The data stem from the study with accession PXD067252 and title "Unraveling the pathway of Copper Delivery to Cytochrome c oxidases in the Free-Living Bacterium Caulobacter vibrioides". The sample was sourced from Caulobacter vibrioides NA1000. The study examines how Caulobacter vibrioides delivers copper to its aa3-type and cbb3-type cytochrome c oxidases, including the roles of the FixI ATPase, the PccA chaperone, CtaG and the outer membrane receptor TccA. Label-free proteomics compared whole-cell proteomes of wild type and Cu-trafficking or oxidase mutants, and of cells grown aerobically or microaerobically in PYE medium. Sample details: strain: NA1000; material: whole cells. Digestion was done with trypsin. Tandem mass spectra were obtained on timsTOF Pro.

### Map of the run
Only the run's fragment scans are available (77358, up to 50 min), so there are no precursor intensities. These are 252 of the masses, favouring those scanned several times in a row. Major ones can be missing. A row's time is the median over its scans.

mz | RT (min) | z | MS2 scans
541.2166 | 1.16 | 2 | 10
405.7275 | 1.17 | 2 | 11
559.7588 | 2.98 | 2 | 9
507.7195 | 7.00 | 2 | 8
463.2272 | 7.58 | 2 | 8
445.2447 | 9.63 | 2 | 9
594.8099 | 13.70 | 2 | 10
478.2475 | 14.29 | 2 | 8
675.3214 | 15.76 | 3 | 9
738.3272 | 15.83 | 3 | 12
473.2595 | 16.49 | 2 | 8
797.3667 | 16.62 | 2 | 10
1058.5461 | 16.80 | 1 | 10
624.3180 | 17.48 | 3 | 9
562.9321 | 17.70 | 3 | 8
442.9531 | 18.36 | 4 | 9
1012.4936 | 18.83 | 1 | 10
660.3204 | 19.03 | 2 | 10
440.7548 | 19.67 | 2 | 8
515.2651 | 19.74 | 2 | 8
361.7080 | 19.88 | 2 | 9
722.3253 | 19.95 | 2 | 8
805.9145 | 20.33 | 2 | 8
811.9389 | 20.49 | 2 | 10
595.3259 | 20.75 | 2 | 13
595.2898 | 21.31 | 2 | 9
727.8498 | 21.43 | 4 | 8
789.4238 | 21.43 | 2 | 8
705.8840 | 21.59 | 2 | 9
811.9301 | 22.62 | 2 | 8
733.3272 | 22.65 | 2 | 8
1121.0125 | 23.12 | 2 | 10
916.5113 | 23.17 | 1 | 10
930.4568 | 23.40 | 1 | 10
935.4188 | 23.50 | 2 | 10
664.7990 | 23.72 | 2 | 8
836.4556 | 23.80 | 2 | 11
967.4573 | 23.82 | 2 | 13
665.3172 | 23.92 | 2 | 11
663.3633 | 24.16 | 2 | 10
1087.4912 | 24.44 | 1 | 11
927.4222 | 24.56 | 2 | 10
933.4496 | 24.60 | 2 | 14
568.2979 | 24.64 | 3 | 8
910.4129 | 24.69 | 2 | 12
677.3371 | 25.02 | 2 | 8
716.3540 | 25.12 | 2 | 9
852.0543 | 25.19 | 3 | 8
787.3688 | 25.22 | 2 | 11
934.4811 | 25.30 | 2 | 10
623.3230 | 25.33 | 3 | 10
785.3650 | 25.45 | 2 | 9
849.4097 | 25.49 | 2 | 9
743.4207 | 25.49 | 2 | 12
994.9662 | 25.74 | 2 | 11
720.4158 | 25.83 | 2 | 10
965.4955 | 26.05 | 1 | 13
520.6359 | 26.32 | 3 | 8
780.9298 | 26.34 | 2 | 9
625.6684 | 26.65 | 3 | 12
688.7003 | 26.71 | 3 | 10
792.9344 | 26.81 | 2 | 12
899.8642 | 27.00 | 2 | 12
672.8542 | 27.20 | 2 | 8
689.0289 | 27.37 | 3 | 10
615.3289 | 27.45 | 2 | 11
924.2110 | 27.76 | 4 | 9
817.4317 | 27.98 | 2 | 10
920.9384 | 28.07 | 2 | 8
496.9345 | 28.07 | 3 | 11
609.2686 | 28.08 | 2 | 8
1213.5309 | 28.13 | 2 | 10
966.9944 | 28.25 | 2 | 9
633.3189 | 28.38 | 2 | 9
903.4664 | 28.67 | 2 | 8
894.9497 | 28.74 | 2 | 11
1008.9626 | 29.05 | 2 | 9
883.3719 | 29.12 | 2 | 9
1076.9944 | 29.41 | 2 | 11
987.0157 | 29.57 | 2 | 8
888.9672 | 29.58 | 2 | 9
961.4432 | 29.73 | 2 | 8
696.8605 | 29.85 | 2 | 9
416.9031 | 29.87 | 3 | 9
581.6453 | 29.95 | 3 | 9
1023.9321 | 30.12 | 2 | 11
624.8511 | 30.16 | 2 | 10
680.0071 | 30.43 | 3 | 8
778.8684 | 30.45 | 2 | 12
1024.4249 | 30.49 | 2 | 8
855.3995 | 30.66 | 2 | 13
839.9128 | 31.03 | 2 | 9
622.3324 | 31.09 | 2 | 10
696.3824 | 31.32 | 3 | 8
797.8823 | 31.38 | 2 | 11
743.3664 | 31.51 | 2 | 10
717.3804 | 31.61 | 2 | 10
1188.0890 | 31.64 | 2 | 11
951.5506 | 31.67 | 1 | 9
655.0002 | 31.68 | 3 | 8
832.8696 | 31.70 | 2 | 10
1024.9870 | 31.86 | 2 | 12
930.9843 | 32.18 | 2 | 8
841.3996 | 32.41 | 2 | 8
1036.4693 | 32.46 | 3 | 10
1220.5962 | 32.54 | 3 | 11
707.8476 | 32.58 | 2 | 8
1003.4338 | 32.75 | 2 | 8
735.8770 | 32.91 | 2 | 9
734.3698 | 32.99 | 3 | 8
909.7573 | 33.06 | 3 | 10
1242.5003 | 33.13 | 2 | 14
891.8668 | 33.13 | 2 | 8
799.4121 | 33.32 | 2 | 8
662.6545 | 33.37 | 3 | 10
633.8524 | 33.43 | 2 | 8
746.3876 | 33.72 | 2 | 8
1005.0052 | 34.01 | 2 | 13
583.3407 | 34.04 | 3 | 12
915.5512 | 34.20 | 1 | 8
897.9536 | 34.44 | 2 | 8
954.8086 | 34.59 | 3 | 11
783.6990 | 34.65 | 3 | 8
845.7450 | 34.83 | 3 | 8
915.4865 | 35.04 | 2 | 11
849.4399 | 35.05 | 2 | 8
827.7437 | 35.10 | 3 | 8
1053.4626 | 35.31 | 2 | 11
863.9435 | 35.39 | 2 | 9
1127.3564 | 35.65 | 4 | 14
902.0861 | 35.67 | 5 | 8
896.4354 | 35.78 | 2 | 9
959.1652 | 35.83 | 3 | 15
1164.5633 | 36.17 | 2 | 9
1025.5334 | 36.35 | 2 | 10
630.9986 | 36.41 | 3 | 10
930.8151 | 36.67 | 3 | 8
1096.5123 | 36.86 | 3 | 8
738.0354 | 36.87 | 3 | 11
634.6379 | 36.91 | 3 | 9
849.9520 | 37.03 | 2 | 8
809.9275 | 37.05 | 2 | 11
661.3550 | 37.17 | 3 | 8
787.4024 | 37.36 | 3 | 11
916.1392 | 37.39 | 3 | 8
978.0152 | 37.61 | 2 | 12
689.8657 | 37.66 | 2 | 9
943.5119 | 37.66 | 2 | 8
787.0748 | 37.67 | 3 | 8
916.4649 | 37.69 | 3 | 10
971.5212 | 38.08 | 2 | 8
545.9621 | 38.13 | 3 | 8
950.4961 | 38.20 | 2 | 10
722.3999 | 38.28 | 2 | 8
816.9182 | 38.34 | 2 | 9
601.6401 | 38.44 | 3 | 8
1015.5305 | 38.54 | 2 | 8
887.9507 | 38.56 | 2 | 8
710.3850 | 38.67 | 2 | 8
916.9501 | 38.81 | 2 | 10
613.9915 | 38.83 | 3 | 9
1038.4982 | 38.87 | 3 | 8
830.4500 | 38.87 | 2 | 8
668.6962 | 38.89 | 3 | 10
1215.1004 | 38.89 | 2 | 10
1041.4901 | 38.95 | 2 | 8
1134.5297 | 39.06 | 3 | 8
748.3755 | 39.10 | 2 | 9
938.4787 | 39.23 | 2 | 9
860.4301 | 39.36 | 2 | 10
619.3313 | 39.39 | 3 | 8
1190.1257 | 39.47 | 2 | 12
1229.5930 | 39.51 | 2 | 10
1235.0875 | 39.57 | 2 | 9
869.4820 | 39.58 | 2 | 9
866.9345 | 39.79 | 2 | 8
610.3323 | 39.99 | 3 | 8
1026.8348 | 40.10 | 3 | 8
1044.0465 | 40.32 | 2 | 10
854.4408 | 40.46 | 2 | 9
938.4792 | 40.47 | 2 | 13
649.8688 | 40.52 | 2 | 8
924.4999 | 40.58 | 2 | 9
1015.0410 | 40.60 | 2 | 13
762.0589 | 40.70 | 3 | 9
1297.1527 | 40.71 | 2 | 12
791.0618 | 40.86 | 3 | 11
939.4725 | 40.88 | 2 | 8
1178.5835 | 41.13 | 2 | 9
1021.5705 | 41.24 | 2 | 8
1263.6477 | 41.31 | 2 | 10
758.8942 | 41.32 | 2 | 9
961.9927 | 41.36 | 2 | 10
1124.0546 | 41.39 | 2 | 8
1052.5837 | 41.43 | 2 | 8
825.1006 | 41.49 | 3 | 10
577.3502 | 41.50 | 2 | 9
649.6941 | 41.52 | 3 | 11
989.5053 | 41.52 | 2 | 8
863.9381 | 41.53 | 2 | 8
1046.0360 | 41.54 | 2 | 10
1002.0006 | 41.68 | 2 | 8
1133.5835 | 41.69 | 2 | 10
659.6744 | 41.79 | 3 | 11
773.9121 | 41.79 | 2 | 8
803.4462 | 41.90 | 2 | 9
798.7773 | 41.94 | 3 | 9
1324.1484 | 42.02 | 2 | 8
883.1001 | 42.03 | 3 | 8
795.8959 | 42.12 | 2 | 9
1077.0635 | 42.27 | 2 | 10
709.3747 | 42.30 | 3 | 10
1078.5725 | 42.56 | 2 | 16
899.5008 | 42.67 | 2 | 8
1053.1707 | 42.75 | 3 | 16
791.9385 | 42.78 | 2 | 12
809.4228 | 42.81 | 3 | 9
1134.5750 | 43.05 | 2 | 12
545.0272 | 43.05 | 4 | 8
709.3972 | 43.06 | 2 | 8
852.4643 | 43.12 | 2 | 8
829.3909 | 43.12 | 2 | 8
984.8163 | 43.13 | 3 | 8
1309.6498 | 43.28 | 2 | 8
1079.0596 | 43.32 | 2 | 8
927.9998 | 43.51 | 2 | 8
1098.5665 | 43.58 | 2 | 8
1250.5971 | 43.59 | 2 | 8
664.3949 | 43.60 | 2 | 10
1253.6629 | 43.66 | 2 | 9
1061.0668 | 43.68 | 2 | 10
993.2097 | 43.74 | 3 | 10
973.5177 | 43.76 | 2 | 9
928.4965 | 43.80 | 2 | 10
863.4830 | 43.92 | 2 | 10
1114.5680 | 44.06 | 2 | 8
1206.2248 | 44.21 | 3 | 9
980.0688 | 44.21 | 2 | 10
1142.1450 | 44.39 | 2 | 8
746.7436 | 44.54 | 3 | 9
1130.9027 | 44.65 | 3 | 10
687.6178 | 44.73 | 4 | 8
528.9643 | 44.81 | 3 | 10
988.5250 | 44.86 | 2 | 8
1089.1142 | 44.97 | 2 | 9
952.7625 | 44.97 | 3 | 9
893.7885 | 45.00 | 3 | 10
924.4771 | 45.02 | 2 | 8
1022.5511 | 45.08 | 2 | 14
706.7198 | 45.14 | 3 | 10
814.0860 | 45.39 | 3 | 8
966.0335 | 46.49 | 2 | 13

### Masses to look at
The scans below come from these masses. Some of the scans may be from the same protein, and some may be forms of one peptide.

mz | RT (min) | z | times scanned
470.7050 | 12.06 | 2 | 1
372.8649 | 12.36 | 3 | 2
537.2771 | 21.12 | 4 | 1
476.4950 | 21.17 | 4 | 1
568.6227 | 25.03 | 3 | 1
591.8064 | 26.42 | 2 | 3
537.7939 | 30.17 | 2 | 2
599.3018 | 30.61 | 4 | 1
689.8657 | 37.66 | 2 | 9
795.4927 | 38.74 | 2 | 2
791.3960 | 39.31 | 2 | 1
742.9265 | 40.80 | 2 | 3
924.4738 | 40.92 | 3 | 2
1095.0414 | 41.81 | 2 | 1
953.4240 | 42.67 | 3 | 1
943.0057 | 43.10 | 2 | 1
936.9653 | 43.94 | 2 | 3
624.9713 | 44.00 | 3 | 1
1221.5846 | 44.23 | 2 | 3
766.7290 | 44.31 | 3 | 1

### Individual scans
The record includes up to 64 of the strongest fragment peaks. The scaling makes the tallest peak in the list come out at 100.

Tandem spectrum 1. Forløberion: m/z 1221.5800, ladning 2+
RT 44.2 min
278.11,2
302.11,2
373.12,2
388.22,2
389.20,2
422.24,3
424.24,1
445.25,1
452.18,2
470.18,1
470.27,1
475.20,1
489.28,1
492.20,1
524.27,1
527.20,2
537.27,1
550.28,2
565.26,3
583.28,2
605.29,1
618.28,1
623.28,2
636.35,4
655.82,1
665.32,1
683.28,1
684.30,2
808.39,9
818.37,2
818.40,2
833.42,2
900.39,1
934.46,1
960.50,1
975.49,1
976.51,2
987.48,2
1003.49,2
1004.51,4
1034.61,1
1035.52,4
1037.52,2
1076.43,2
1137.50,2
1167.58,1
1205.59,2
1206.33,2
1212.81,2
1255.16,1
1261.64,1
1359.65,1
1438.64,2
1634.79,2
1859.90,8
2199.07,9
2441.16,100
What each peak is:
  524.27 y4
  684.30 y5 +C[Carbamidomethyl]
  1438.64 y13
  1634.79 y15 +PV
  1859.90 y18 +PGA
  1035.52 y20 2+ +PL
  2199.07 y21 +E
  583.28 b5
  808.39 b8 +PGA
  1004.51 b10 +PV
  452.18 b4-H2O
  565.26 b5-H2O
  987.48 b10-NH3
  976.51 a10
  422.24 int PGAPV
Putative IDs:
1. ENEPLPGAPVPMPTISGAC[Carbamidomethyl]FAMR - 90%
Protein: Rhamnosyl transferase (CCNA_00497, A0A0H3C6Z5)

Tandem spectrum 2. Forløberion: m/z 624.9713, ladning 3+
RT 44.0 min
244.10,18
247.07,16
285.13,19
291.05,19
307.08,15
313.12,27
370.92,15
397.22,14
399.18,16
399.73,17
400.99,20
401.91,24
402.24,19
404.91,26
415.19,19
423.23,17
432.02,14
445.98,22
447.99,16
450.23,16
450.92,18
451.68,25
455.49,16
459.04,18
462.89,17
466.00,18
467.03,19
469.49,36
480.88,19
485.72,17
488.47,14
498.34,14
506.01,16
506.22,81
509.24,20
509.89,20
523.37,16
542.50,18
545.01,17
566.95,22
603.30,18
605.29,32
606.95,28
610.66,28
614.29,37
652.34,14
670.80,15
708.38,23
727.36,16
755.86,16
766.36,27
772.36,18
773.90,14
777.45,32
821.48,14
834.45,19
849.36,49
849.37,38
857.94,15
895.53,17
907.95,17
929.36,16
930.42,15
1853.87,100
What each peak is:
  506.22 y4
  605.29 y5 +V
  849.36 y7 +DE
  857.94 y16 2+
  727.36 b8
  652.34 b7-H2O
Putative IDs:
1. GTPAETLGLLADEVSDER - 90%
Protein: Arsenate reductase (CCNA_01571, A0A0H3C8A8)

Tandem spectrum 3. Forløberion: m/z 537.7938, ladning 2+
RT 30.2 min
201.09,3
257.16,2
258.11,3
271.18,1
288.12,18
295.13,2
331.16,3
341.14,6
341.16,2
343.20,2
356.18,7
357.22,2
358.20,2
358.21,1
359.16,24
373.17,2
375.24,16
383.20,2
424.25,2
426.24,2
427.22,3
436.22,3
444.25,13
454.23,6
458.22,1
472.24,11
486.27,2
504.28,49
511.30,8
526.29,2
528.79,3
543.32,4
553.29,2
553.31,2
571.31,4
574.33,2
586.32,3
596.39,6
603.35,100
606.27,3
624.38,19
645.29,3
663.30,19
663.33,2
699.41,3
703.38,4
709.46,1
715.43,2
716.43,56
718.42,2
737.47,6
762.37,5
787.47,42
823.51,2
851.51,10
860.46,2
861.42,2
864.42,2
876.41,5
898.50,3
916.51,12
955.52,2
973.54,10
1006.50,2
What each peak is:
  375.24 y3 +SIR
  504.28 y4 +E
  603.35 y5 +V
  716.43 y6 +L
  787.47 y7 +A
  916.51 y8 +E
  973.54 y9 +G
  288.12 b3 +TGE
  359.16 b4 +A
  472.24 b5 +L
  571.31 b6 +V
  271.18 y2-NH3
  358.21 y3-NH3
  486.27 y4-H2O
  586.32 y5-NH3
  699.41 y6-NH3
  898.50 y8-H2O
  955.52 y9-H2O
  341.14 b4-H2O
  454.23 b5-H2O
  331.16 a4
  444.25 a5
  543.32 a6
  528.79 prec-H2O 2+
Putative IDs:
1. TGEALVESIR - 99%
Protein: Rhamnosyl transferase (CCNA_00497, A0A0H3C6Z5)
Probable co-eluting peptide: RPTVGLLNVGSEDQK/3 at m/z 538.29, with b5 511.30, b6 624.38, y6 663.30, b7 737.47, b8 851.51, y8 876.41

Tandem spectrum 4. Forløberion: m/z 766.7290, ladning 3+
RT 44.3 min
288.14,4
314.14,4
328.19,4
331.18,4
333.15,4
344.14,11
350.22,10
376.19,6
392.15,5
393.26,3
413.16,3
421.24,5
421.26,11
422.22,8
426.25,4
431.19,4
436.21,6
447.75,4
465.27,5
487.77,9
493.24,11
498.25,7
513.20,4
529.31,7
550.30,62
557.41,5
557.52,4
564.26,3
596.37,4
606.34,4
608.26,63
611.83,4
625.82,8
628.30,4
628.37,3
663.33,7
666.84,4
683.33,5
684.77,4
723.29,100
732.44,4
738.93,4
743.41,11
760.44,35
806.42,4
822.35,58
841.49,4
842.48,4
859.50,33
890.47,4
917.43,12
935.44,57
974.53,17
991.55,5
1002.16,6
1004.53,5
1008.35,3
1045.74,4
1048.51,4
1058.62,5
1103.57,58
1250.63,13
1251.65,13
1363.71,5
What each peak is:
  436.21 y4
  493.24 y5 +G
  608.26 y6 +N[Deamidated]
  723.29 y7 +D
  822.35 y8 +V
  935.44 y9 +I
  1048.51 y10 +I
  350.22 b3 +HVL
  421.26 b4 +A
  550.30 b5 +E
  760.44 b7 +PL
  859.50 b8 +V
  974.53 b9 +D
  487.77 b9 2+
  1103.57 b10 +E
  1250.63 b11 +F
  625.82 b11 2+
  1363.71 b12 +I
  331.18 y3-H2O
  917.43 y9-H2O
  841.49 b8-H2O
  421.24 b8-H2O 2+
  393.26 a4
  732.44 a7
  328.19 int LVD
  344.14 int VDE
Putative IDs:
1. HVLAEPLVDEFIIVDN[Deamidated]GSSSR - 99%
Protein: Rhamnosyl transferase (CCNA_00497, A0A0H3C6Z5)

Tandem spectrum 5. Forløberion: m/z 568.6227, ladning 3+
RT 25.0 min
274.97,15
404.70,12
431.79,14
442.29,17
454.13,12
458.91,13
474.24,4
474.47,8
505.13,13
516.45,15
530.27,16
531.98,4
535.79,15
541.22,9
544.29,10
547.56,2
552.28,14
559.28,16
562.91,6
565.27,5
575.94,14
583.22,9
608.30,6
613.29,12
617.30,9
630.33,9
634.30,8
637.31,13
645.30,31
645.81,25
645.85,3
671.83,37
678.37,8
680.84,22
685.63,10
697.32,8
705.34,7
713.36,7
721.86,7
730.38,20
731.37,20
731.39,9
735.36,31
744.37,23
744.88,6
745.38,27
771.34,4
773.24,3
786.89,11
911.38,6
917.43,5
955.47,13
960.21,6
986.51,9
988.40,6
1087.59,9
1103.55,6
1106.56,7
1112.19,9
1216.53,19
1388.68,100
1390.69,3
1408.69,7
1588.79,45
What each peak is:
  544.29 y5
  630.33 b5
  731.37 b6 +T
  1103.55 b9 +KED
  552.28 b9 2+
  645.30 b11 2+ +GE
  1388.68 b12 +V
  744.37 b13 2+ +V
  1588.79 b14 +T
  955.47 y9-H2O
  613.29 b5-NH3
  713.36 b6-H2O
  735.36 b13-H2O 2+
Putative IDs:
1. KPEQFTKEDGEVVTP - 99%
Protein: Arsenate reductase (CCNA_01571, A0A0H3C8A8)

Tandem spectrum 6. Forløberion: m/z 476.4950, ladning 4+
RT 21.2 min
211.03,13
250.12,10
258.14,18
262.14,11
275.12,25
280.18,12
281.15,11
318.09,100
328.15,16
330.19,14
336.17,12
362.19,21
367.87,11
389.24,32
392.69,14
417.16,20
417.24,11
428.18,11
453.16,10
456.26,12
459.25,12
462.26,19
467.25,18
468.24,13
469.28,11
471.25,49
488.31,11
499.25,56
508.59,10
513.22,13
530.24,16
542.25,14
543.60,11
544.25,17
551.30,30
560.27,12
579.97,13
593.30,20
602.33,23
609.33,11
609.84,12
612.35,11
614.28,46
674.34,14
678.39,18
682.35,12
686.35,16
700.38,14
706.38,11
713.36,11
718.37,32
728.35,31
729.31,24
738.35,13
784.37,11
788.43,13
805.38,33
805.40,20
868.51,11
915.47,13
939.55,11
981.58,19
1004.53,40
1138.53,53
What each peak is:
  389.24 y3 +LEK
  488.31 y4 +V
  718.37 y6 +DD
  805.40 y7 +S
  467.25 y8 2+ +K
  1004.53 y9 +A
  551.30 y10 2+ +P
  367.87 y10 3+
  508.59 y14 3+
  593.30 b11 2+
  258.14 y2-H2O
  915.47 y8-H2O
  362.19 b3-H2O
  499.25 b4-H2O
  250.12 b4-H2O 2+
  784.37 b7-H2O
  392.69 b7-H2O 2+
  318.09 int SDD
  417.16 int SDDV
  459.25 int IHHA
  614.28 int PAKSDD
Putative IDs:
1. EIHHAVDPAKSDDVLEK - 99%
Protein: Integral membrane protein (CCNA_00352, A0A0H3C4C4)

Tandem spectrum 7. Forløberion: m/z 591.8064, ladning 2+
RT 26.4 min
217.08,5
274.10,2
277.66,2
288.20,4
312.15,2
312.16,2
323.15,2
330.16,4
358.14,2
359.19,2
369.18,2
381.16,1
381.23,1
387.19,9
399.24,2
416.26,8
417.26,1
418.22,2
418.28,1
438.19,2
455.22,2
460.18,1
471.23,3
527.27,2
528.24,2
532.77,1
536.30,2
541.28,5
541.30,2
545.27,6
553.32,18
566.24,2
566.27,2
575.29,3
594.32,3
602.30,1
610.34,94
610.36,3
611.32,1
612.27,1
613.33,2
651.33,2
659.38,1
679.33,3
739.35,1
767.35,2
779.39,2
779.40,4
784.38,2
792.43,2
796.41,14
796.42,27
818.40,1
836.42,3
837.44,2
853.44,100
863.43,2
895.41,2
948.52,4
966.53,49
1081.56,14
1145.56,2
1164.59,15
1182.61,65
What each peak is:
  288.20 y2 +IR
  416.26 y3 +Q
  553.32 y4 +H
  610.34 y5 +G
  796.42 y6 +W
  853.44 y7 +G
  966.53 y8 +I
  1081.56 y9 +D
  541.28 y9 2+
  217.08 b2 +TD
  330.16 b3 +I
  387.19 b4 +G
  767.35 b7 +WGH
  895.41 b8 +Q
  399.24 y3-NH3
  536.30 y4-NH3
  779.39 y6-NH3
  836.42 y7-NH3
  312.16 b3-H2O
  369.18 b4-H2O
  612.27 b6-H2O
  359.19 a4
  739.35 a7
  1182.61 prec
  323.15 int GHQ
  381.16 int WGH
Putative IDs:
1. TDIGWGHQIR - 99%
Protein: Peptide chain release factor 2 (prfB, B8GWM3)

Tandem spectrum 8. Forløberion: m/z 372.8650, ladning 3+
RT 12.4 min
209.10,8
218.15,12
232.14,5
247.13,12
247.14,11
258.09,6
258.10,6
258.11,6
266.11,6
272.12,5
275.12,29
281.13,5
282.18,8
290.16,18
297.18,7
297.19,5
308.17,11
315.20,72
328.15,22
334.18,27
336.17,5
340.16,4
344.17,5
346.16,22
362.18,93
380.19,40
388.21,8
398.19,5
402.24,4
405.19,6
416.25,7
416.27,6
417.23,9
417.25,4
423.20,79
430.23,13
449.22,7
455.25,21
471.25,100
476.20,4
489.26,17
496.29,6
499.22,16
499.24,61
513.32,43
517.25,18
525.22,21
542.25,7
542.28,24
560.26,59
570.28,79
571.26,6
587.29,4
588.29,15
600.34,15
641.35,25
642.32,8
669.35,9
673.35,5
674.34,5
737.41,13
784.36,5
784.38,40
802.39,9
What each peak is:
  218.15 y2 +AK
  315.20 y3 +P
  430.23 y4 +D
  600.34 y6 +AV
  380.19 b3 +EIH
  517.25 b4 +H
  588.29 b5 +A
  802.39 b7 +VD
  362.18 b3-H2O
  499.24 b4-H2O
  570.28 b5-H2O
  669.35 b6-H2O
  784.38 b7-H2O
  489.26 a4
  308.17 int HAV
  346.16 int HHA
  423.20 int HAVD
Putative IDs:
1. EIHHAVDPAK - 99%
Protein: Integral membrane protein (CCNA_00352, A0A0H3C4C4)

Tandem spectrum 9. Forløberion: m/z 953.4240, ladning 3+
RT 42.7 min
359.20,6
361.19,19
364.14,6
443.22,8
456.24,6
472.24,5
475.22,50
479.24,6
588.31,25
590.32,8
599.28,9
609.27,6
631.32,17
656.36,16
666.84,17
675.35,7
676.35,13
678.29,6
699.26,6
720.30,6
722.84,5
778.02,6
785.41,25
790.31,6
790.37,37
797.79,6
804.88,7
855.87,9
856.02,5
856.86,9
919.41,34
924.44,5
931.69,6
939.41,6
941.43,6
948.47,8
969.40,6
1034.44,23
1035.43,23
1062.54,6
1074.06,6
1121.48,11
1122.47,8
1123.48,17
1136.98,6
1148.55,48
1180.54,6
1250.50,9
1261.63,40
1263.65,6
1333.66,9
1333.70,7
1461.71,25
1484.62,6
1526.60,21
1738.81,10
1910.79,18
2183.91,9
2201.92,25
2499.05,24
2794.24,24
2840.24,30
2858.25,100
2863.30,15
What each peak is:
  361.19 y3 +DAR
  475.22 y4 +N
  588.31 y5 +L
  675.35 y6 +S
  790.37 y7 +D
  919.41 y8 +E
  1034.44 y9 +D
  1121.48 y10 +S
  1250.50 y11 +E
  1526.60 y13 +EM[Oxidation]
  855.87 y15 2+ +LA
  1910.79 y17 +AE
  472.24 b4
  656.36 b6 +AL
  785.41 b7 +E
  948.47 b8 +Y
  1148.55 b10 +AE
  1261.63 b11 +L
  631.32 b11 2+
  666.84 b12 2+ +A
  1461.71 b13 +E
  804.88 b14 2+ +M[Oxidation]
  2183.91 b19
  790.31 y14-H2O 2+
  722.84 b13-NH3 2+
  2858.25 prec
Putative IDs:
1. DLKDALEYAELAEM[Oxidation]ESDEDSLNDAR - 99%
Protein: Peptide chain release factor 2 (prfB, B8GWM3)

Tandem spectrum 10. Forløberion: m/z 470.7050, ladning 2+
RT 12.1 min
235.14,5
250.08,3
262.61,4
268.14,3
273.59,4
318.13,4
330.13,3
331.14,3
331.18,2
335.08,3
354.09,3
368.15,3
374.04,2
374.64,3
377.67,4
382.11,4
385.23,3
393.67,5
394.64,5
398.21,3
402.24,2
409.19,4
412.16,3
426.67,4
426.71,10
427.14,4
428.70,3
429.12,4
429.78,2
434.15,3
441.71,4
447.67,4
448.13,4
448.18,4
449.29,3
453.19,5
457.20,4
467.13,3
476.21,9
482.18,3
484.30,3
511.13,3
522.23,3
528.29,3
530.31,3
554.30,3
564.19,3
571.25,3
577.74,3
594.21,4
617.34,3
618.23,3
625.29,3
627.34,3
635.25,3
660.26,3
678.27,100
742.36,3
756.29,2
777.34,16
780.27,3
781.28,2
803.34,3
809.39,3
What each peak is:
  476.21 y4
  678.27 y6 +SD
  777.34 y7 +V
  330.13 y3-NH3
  660.26 y6-H2O
  235.14 a2
Putative IDs:
1. YVSDEDGR - 90%
Protein: Zinc-dependent metalloprotease, MMP subfamily 2 (CCNA_03467, A0A0H3CF07)

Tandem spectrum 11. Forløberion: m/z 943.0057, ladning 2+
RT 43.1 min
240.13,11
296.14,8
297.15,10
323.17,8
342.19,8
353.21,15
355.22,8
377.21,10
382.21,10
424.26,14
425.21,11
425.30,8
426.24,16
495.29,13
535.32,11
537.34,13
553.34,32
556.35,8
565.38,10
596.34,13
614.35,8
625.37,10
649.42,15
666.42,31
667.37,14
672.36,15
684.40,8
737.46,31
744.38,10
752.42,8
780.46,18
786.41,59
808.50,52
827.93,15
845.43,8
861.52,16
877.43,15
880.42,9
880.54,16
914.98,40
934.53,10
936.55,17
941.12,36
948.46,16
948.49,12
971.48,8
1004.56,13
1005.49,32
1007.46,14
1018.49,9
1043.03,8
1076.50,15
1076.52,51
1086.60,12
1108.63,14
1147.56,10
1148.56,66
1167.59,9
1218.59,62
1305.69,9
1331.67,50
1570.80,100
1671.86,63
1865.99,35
What each peak is: -
Putative IDs: unknown
Some peaks fit a peptide that may have been co-isolated: LVTPAALAAAGATNAVDAMR/2 at m/z 942.50, with b7 666.42, b8 737.46, b9 808.50, y8 877.43, b11 936.55, y9 948.46, y11 1076.52, b13 1108.63, y13 1218.59, y14 1331.67, y17 1570.80, y18 1671.86

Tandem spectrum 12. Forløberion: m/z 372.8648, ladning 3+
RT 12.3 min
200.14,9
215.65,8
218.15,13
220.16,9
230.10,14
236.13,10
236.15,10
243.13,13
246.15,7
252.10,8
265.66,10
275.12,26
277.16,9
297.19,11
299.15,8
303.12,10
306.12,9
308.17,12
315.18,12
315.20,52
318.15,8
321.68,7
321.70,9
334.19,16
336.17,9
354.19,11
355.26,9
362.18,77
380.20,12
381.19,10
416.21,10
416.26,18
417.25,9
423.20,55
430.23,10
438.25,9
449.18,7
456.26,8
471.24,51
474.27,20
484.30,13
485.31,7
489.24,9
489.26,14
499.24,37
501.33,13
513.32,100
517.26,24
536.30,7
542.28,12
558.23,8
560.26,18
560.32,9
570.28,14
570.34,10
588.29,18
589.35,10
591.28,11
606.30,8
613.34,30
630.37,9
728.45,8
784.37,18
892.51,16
The same precursor as scan 8 and at about the same time. The peaks in common include scan 8's b3, b4, b5, y2, y3 and y4.
What each peak is:
  218.15 y2 +AK
  315.20 y3 +P
  430.23 y4 +D
  243.13 b2 +EI
  380.20 b3 +H
  517.26 b4 +H
  588.29 b5 +A
  297.19 y3-H2O
  362.18 b3-H2O
  499.24 b4-H2O
  570.28 b5-H2O
  784.37 b7-H2O
  489.26 a4
  308.17 int HAV
  423.20 int HAVD
Putative IDs:
1. EIHHAVDPAK - 99%
Protein: Integral membrane protein (CCNA_00352, A0A0H3C4C4)

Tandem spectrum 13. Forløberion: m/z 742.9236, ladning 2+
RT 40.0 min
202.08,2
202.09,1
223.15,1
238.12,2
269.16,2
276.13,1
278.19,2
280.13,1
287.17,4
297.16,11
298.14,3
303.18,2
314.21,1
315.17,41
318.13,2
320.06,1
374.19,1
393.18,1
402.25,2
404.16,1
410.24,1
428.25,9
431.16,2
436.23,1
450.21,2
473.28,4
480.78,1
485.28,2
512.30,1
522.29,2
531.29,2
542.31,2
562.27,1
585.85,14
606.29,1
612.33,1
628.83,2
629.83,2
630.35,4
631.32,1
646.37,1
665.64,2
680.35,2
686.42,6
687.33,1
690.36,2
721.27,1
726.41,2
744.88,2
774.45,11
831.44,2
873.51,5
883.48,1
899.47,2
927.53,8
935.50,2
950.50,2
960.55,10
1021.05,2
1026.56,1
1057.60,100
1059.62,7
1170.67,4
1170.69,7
What each peak is:
  303.18 y3 +GAR
  402.25 y4 +V
  473.28 y5 +A
  774.45 y8 +STL
  873.51 y9 +V
  960.55 y10 +S
  480.78 y10 2+
  1057.60 y11 +P
  1170.69 y12 +L
  585.85 y12 2+
  202.08 b2 +NS
  315.17 b3 +I
  428.25 b4 +L
  612.33 b6 +PS
  899.47 b9 +VST
  297.16 b3-H2O
  298.14 b3-NH3
  410.24 b4-H2O
  287.17 a3
  314.21 int SIL
Putative IDs:
1. NSILPSVSTLAVGAR - 99%
Protein: Rhamnosyl transferase (CCNA_00497, A0A0H3C6Z5)

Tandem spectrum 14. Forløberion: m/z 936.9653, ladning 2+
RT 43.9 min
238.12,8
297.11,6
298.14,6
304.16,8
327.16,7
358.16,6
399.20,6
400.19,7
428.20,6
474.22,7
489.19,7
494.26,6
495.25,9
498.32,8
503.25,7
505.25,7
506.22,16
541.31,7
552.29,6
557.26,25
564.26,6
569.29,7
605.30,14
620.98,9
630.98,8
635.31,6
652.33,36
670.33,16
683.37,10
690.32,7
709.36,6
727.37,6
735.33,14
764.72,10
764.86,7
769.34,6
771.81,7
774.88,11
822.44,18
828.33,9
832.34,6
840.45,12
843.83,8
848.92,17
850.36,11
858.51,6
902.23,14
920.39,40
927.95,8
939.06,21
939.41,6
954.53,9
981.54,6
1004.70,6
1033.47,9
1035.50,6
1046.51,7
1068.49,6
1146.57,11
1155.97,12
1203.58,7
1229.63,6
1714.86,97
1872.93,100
The same neutral mass as scan 2, at another charge and at about the same time. Shared peaks include that scan's b8, y4 and y5.
What each peak is:
  304.16 y2 +ER
  506.22 y4 +SD
  605.30 y5 +V
  920.39 y8 +ADE
  1033.47 y9 +L
  1146.57 y10 +L
  1203.58 y11 +G
  709.36 y13 2+ +TL
  1714.86 y16 +PAE
  327.16 b4
  557.26 b6 +ET
  670.33 b7 +L
  727.37 b8 +G
  840.45 b9 +L
  489.19 y4-NH3
  832.34 y7-NH3
  764.86 y14-H2O 2+
  848.92 y16-H2O 2+
  238.12 b3-H2O
  652.33 b7-H2O
  822.44 b9-H2O
  927.95 prec-H2O 2+
  1872.93 prec
  298.14 int PAE
  569.29 int PAETLG
Putative IDs:
1. GTPAETLGLLADEVSDER - 99%
Protein: Arsenate reductase (CCNA_01571, A0A0H3C8A8)

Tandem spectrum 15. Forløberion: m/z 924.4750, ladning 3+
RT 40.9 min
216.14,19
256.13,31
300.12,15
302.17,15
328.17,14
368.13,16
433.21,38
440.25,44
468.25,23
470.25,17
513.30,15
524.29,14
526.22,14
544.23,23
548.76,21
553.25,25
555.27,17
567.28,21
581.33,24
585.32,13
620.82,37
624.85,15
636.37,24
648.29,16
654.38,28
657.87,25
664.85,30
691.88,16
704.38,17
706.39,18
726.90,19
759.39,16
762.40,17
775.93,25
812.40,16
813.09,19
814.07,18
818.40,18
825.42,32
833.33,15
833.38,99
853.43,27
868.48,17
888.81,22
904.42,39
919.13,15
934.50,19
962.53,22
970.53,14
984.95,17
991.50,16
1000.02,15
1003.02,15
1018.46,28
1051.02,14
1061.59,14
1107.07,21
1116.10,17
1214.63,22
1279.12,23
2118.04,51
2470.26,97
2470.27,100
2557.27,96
What each peak is:
  433.21 y4
  648.29 y6 +SQ
  833.38 y8 +GQ
  904.42 y9 +A
  1018.46 y10 +N
  2118.04 y20
  2470.26 y24
  2557.27 y25 +S
  1279.12 y25 2+
  302.17 b3 +TLS
  470.25 b5 +PA
  654.38 b7 +AL
  934.50 b18 2+
  544.23 y5-NH3
  1051.02 y20-NH3 2+
  1107.07 y21-H2O 2+
  636.37 b7-H2O
  762.40 b15-H2O 2+
  868.48 b17-H2O 2+
  256.13 int SPA
  468.25 int PAALD
  581.33 int PAALDL
Putative IDs:
1. TLSPAALDLSDKTLDVLNAGQSQGNDK - 90%
Protein: Zinc-dependent metalloprotease, MMP subfamily 2 (CCNA_03467, A0A0H3CF07)

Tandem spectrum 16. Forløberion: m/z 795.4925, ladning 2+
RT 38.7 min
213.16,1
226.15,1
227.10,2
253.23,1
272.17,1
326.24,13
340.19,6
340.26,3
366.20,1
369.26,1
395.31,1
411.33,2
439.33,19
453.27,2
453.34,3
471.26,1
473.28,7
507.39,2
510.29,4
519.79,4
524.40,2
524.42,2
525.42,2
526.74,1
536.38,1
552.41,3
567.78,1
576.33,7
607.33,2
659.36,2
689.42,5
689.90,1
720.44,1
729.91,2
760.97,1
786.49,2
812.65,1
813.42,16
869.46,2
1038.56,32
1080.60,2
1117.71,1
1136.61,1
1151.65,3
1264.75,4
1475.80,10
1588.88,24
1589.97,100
What each peak is:
  473.28 y5
  659.36 y7 +AD
  813.42 y9 +PG
  471.26 y10 2+ +K
  1038.56 y11 +P
  519.79 y11 2+
  1151.65 y12 +L
  576.33 y12 2+
  1264.75 y13 +L
  689.42 y14 2+ +L
  213.16 b2 +VL
  326.24 b3 +L
  439.33 b4 +L
  552.41 b5 +L
  1117.71 b11
  524.42 a5
  786.49 prec-H2O 2+
  1589.97 prec
  340.26 int LLL
  453.34 int LLLL
Putative IDs:
1. VLLLLPKPGADGIAGR - 99%
Protein: Zinc-dependent metalloprotease, MMP subfamily 2 (CCNA_03467, A0A0H3CF07)
Probable co-eluting peptide: LPELGPIGANGLANPR/2 at m/z 794.94, with y2 272.17, b3 340.19, b4 453.27, b5 510.29, y9 869.46, y12 1136.61, y15 1475.80

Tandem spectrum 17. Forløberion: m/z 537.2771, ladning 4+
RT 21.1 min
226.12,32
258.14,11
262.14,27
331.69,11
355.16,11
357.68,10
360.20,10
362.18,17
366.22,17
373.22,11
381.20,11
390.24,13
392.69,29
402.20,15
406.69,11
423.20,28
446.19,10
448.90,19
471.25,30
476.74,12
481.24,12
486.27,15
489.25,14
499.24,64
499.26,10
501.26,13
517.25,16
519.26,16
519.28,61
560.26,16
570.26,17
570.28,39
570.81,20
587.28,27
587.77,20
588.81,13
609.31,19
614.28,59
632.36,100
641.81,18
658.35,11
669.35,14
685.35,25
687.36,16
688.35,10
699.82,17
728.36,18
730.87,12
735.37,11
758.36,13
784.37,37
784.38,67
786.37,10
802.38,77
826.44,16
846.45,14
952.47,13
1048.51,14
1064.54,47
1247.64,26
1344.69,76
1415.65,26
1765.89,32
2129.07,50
Relative to scan 6, this peptide measures about 243.13 Da heavier. Moved by the same mass, divided by the ion's charge: that scan's y3 to 632.36 (y5 here), y7 to 1048.51 (y9 here), y8 2+ to 588.81 (y10 2+ here), y9 to 1247.64 (y11 here), y10 3+ to 448.90 (y12 3+ here).
What each peak is:
  262.14 y2 +DK
  390.24 y3 +K
  519.28 y4 +E
  632.36 y5 +L
  366.22 y6 2+ +V
  846.45 y7 +D
  481.24 y8 2+ +D
  1048.51 y9 +S
  588.81 y10 2+ +K
  1247.64 y11 +A
  1344.69 y12 +P
  448.90 y12 3+
  952.47 y17 2+
  517.25 b4
  687.36 b6 +AV
  802.38 b7 +D
  1415.65 b13
  501.26 y4-H2O
  362.18 b3-H2O
  499.24 b4-H2O
  570.28 b5-H2O
  669.35 b6-H2O
  784.38 b7-H2O
  392.69 b7-H2O 2+
  476.74 b9-H2O 2+
  641.81 b12-H2O 2+
  699.82 b13-NH3 2+
  258.14 int EK
  402.20 int AKSD
  423.20 int HAVD
  614.28 int PAKSDD
Putative IDs:
1. EIHHAVDPAKSDDVLEKDK - 99%
Protein: Integral membrane protein (CCNA_00352, A0A0H3C4C4)

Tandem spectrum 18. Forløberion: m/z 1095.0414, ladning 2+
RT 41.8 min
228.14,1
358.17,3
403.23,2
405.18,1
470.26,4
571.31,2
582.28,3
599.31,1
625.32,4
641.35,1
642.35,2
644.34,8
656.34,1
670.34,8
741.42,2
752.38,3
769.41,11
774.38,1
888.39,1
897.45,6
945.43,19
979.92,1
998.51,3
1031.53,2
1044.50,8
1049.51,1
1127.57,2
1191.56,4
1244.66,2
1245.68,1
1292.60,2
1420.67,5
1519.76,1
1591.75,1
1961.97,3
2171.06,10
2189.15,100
What each peak is:
  403.23 y3 +EVR
  644.34 y6 +PGS
  888.39 y8 +DE
  945.43 y9 +G
  1044.50 y10 +V
  1191.56 y11 +F
  1292.60 y12 +T
  1420.67 y13 +Q
  1519.76 y14 +V
  1961.97 y18
  228.14 b2 +NI
  470.26 b4 +EL
  599.31 b5 +E
  670.34 b6 +A
  769.41 b7 +V
  897.45 b8 +Q
  998.51 b9 +T
  1244.66 b11 +FV
  582.28 b5-NH3
  752.38 b7-NH3
  1127.57 b10-H2O
  571.31 a5
  642.35 a6
Putative IDs:
1. NIELEAVQTFVGDEPGSEVR - 99%
Protein: Zinc-dependent metalloprotease, MMP subfamily 2 (CCNA_03467, A0A0H3CF07)

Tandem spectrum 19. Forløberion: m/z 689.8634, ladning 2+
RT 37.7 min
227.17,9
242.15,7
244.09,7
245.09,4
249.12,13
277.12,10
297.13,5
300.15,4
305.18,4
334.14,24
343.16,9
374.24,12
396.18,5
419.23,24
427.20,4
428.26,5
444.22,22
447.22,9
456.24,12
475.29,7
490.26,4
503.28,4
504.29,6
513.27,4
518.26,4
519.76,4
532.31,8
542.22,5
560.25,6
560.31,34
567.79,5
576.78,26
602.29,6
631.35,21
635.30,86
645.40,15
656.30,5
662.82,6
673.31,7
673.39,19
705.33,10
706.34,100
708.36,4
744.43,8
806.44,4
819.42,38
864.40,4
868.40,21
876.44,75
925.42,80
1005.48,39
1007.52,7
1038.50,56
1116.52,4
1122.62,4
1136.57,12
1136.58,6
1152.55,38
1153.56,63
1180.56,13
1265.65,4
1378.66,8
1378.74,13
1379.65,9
What each peak is:
  305.18 y3 +TGK
  635.30 y7
  706.34 y8 +A
  819.42 y9 +L
  876.44 y10 +G
  1005.48 y11 +E
  1152.55 y12 +F
  576.78 y12 2+
  1265.65 y13 +I
  227.17 b2 +LI
  374.24 b3 +F
  503.28 b4 +E
  560.31 b5 +G
  673.39 b6 +L
  744.43 b7 +A
  475.29 a4
  532.31 a5
  645.40 a6
  242.15 int GLA
  249.12 int FE-CO
  277.12 int FE
  334.14 int FEG
  447.22 int IFEG
Putative IDs:
1. LIFEGLAGSDATGK - 99%
Protein: Zinc-dependent metalloprotease, MMP subfamily 2 (CCNA_03467, A0A0H3CF07)

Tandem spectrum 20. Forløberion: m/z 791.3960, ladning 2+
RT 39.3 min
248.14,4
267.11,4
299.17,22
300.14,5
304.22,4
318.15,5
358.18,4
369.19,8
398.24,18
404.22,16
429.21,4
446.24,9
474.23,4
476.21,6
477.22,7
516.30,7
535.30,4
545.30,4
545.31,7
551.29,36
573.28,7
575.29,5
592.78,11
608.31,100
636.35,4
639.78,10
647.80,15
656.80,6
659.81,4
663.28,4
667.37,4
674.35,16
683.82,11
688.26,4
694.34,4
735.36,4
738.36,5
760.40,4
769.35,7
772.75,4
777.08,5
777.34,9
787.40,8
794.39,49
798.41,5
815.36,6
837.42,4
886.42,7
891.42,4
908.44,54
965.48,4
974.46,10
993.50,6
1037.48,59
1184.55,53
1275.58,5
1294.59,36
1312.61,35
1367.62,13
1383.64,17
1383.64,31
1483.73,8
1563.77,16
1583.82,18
What each peak is:
  404.22 y4
  551.29 y5 +F
  608.31 y6 +G
  794.39 y7 +W
  908.44 y8 +N
  1037.48 y9 +E
  1184.55 y10 +F
  592.78 y10 2+
  1312.61 y11 +Q
  656.80 y11 2+
  1383.64 y12 +A
  398.24 b4
  545.31 b5 +F
  674.35 b6 +E
  891.42 y8-NH3
  1294.59 y11-H2O
  647.80 y11-H2O 2+
  683.82 y12-NH3 2+
  299.17 int VAQ
  446.24 int VAQF
  476.21 int AQFE
Putative IDs:
1. VVAQFENWGFSAAR - 99%
Protein: Zinc-dependent metalloprotease, MMP subfamily 2 (CCNA_03467, A0A0H3CF07)

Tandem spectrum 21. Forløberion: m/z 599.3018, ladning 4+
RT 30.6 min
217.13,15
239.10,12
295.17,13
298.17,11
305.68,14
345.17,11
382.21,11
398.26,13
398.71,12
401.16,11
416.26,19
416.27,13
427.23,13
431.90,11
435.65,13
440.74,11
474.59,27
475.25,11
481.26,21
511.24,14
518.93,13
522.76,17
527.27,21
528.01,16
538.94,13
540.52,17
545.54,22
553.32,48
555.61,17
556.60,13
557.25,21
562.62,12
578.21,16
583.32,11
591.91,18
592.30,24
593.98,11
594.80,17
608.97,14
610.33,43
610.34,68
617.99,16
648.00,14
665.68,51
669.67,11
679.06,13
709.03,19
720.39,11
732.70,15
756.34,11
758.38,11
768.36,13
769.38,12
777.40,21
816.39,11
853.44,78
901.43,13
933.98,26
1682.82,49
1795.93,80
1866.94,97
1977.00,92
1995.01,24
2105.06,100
Relative to scan 7, the neutral mass is about 1211.58 Da heavier. Shared peaks include that scan's y3, y4, y5 and y7.
What each peak is:
  416.26 y3 +QIR
  553.32 y4 +H
  610.34 y5 +G
  305.68 y5 2+
  398.71 y6 2+ +W
  853.44 y7 +G
  427.23 y7 2+
  777.40 y13 2+
  1682.82 y14 +E
  1795.93 y15 +L
  1866.94 y16 +A
  933.98 y16 2+
  1995.01 y17 +Q
  665.68 y17 3+
  475.25 y8-NH3 2+
  1977.00 y17-H2O
  2105.06 y18-H2O
  594.80 prec-H2O 4+
  345.17 int KTD
Putative IDs:
1. EAAQQALEDQKTDIGWGHQIR - 99%
Protein: Peptide chain release factor 2 (prfB, B8GWM3)

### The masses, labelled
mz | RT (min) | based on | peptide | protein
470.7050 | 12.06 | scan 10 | YVSDEDGR | Zinc-dependent metalloprotease, MMP subfamily 2 (A0A0H3CF07)
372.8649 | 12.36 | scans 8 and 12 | EIHHAVDPAK | Integral membrane protein (A0A0H3C4C4)
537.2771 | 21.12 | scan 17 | EIHHAVDPAKSDDVLEKDK | Integral membrane protein (A0A0H3C4C4)
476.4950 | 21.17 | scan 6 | EIHHAVDPAKSDDVLEK | Integral membrane protein (A0A0H3C4C4)
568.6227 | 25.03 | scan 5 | KPEQFTKEDGEVVTP | Arsenate reductase (A0A0H3C8A8)
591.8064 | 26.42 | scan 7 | TDIGWGHQIR | prfB
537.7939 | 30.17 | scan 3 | TGEALVESIR | Rhamnosyl transferase (A0A0H3C6Z5)
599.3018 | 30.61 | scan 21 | EAAQQALEDQKTDIGWGHQIR | prfB
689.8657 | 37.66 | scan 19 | LIFEGLAGSDATGK | Zinc-dependent metalloprotease, MMP subfamily 2 (A0A0H3CF07)
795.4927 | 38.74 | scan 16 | VLLLLPKPGADGIAGR | Zinc-dependent metalloprotease, MMP subfamily 2 (A0A0H3CF07)
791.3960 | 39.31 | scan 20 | VVAQFENWGFSAAR | Zinc-dependent metalloprotease, MMP subfamily 2 (A0A0H3CF07)
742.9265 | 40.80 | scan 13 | NSILPSVSTLAVGAR | Rhamnosyl transferase (A0A0H3C6Z5)
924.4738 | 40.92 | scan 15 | TLSPAALDLSDKTLDVLNAGQSQGNDK | Zinc-dependent metalloprotease, MMP subfamily 2 (A0A0H3CF07)
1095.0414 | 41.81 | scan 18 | NIELEAVQTFVGDEPGSEVR | Zinc-dependent metalloprotease, MMP subfamily 2 (A0A0H3CF07)
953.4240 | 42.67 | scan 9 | DLKDALEYAELAEM[Oxidation]ESDEDSLNDAR | prfB
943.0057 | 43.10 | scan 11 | unassigned | -
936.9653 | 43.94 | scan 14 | GTPAETLGLLADEVSDER | Arsenate reductase (A0A0H3C8A8)
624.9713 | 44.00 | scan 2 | GTPAETLGLLADEVSDER | Arsenate reductase (A0A0H3C8A8)
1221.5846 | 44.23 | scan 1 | ENEPLPGAPVPMPTISGAC[Carbamidomethyl]FAMR | Rhamnosyl transferase (A0A0H3C6Z5)
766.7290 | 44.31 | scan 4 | HVLAEPLVDEFIIVDN[Deamidated]GSSSR | Rhamnosyl transferase (A0A0H3C6Z5)

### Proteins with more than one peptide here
- Scans 1, 3, 4 and 13: 4 peptides of Rhamnosyl transferase (CCNA_00497, A0A0H3C6Z5). These scans cover residues 2-16, 31-61 and 180-202 of its 308 residues.
- Scans 2, 5 and 14: 2 peptides of Arsenate reductase (CCNA_01571, A0A0H3C8A8). These scans cover residues 67-84 and 123-137 of its 137 residues.
- Scans 6, 8, 12 and 17: 3 peptides of Integral membrane protein (CCNA_00352, A0A0H3C4C4). These scans cover residues 121-139 of its 265 residues.
- Scans 7, 9 and 21: 3 peptides of Peptide chain release factor 2 (prfB, B8GWM3). These scans cover residues 71-95 and 299-319 of its 371 residues.
- Scans 10, 15, 16, 18, 19 and 20: 6 peptides of Zinc-dependent metalloprotease, MMP subfamily 2 (CCNA_03467, A0A0H3CF07). These scans cover residues 61-76, 114-127, 206-225, 399-412, 519-526 and 633-659 of its 834 residues.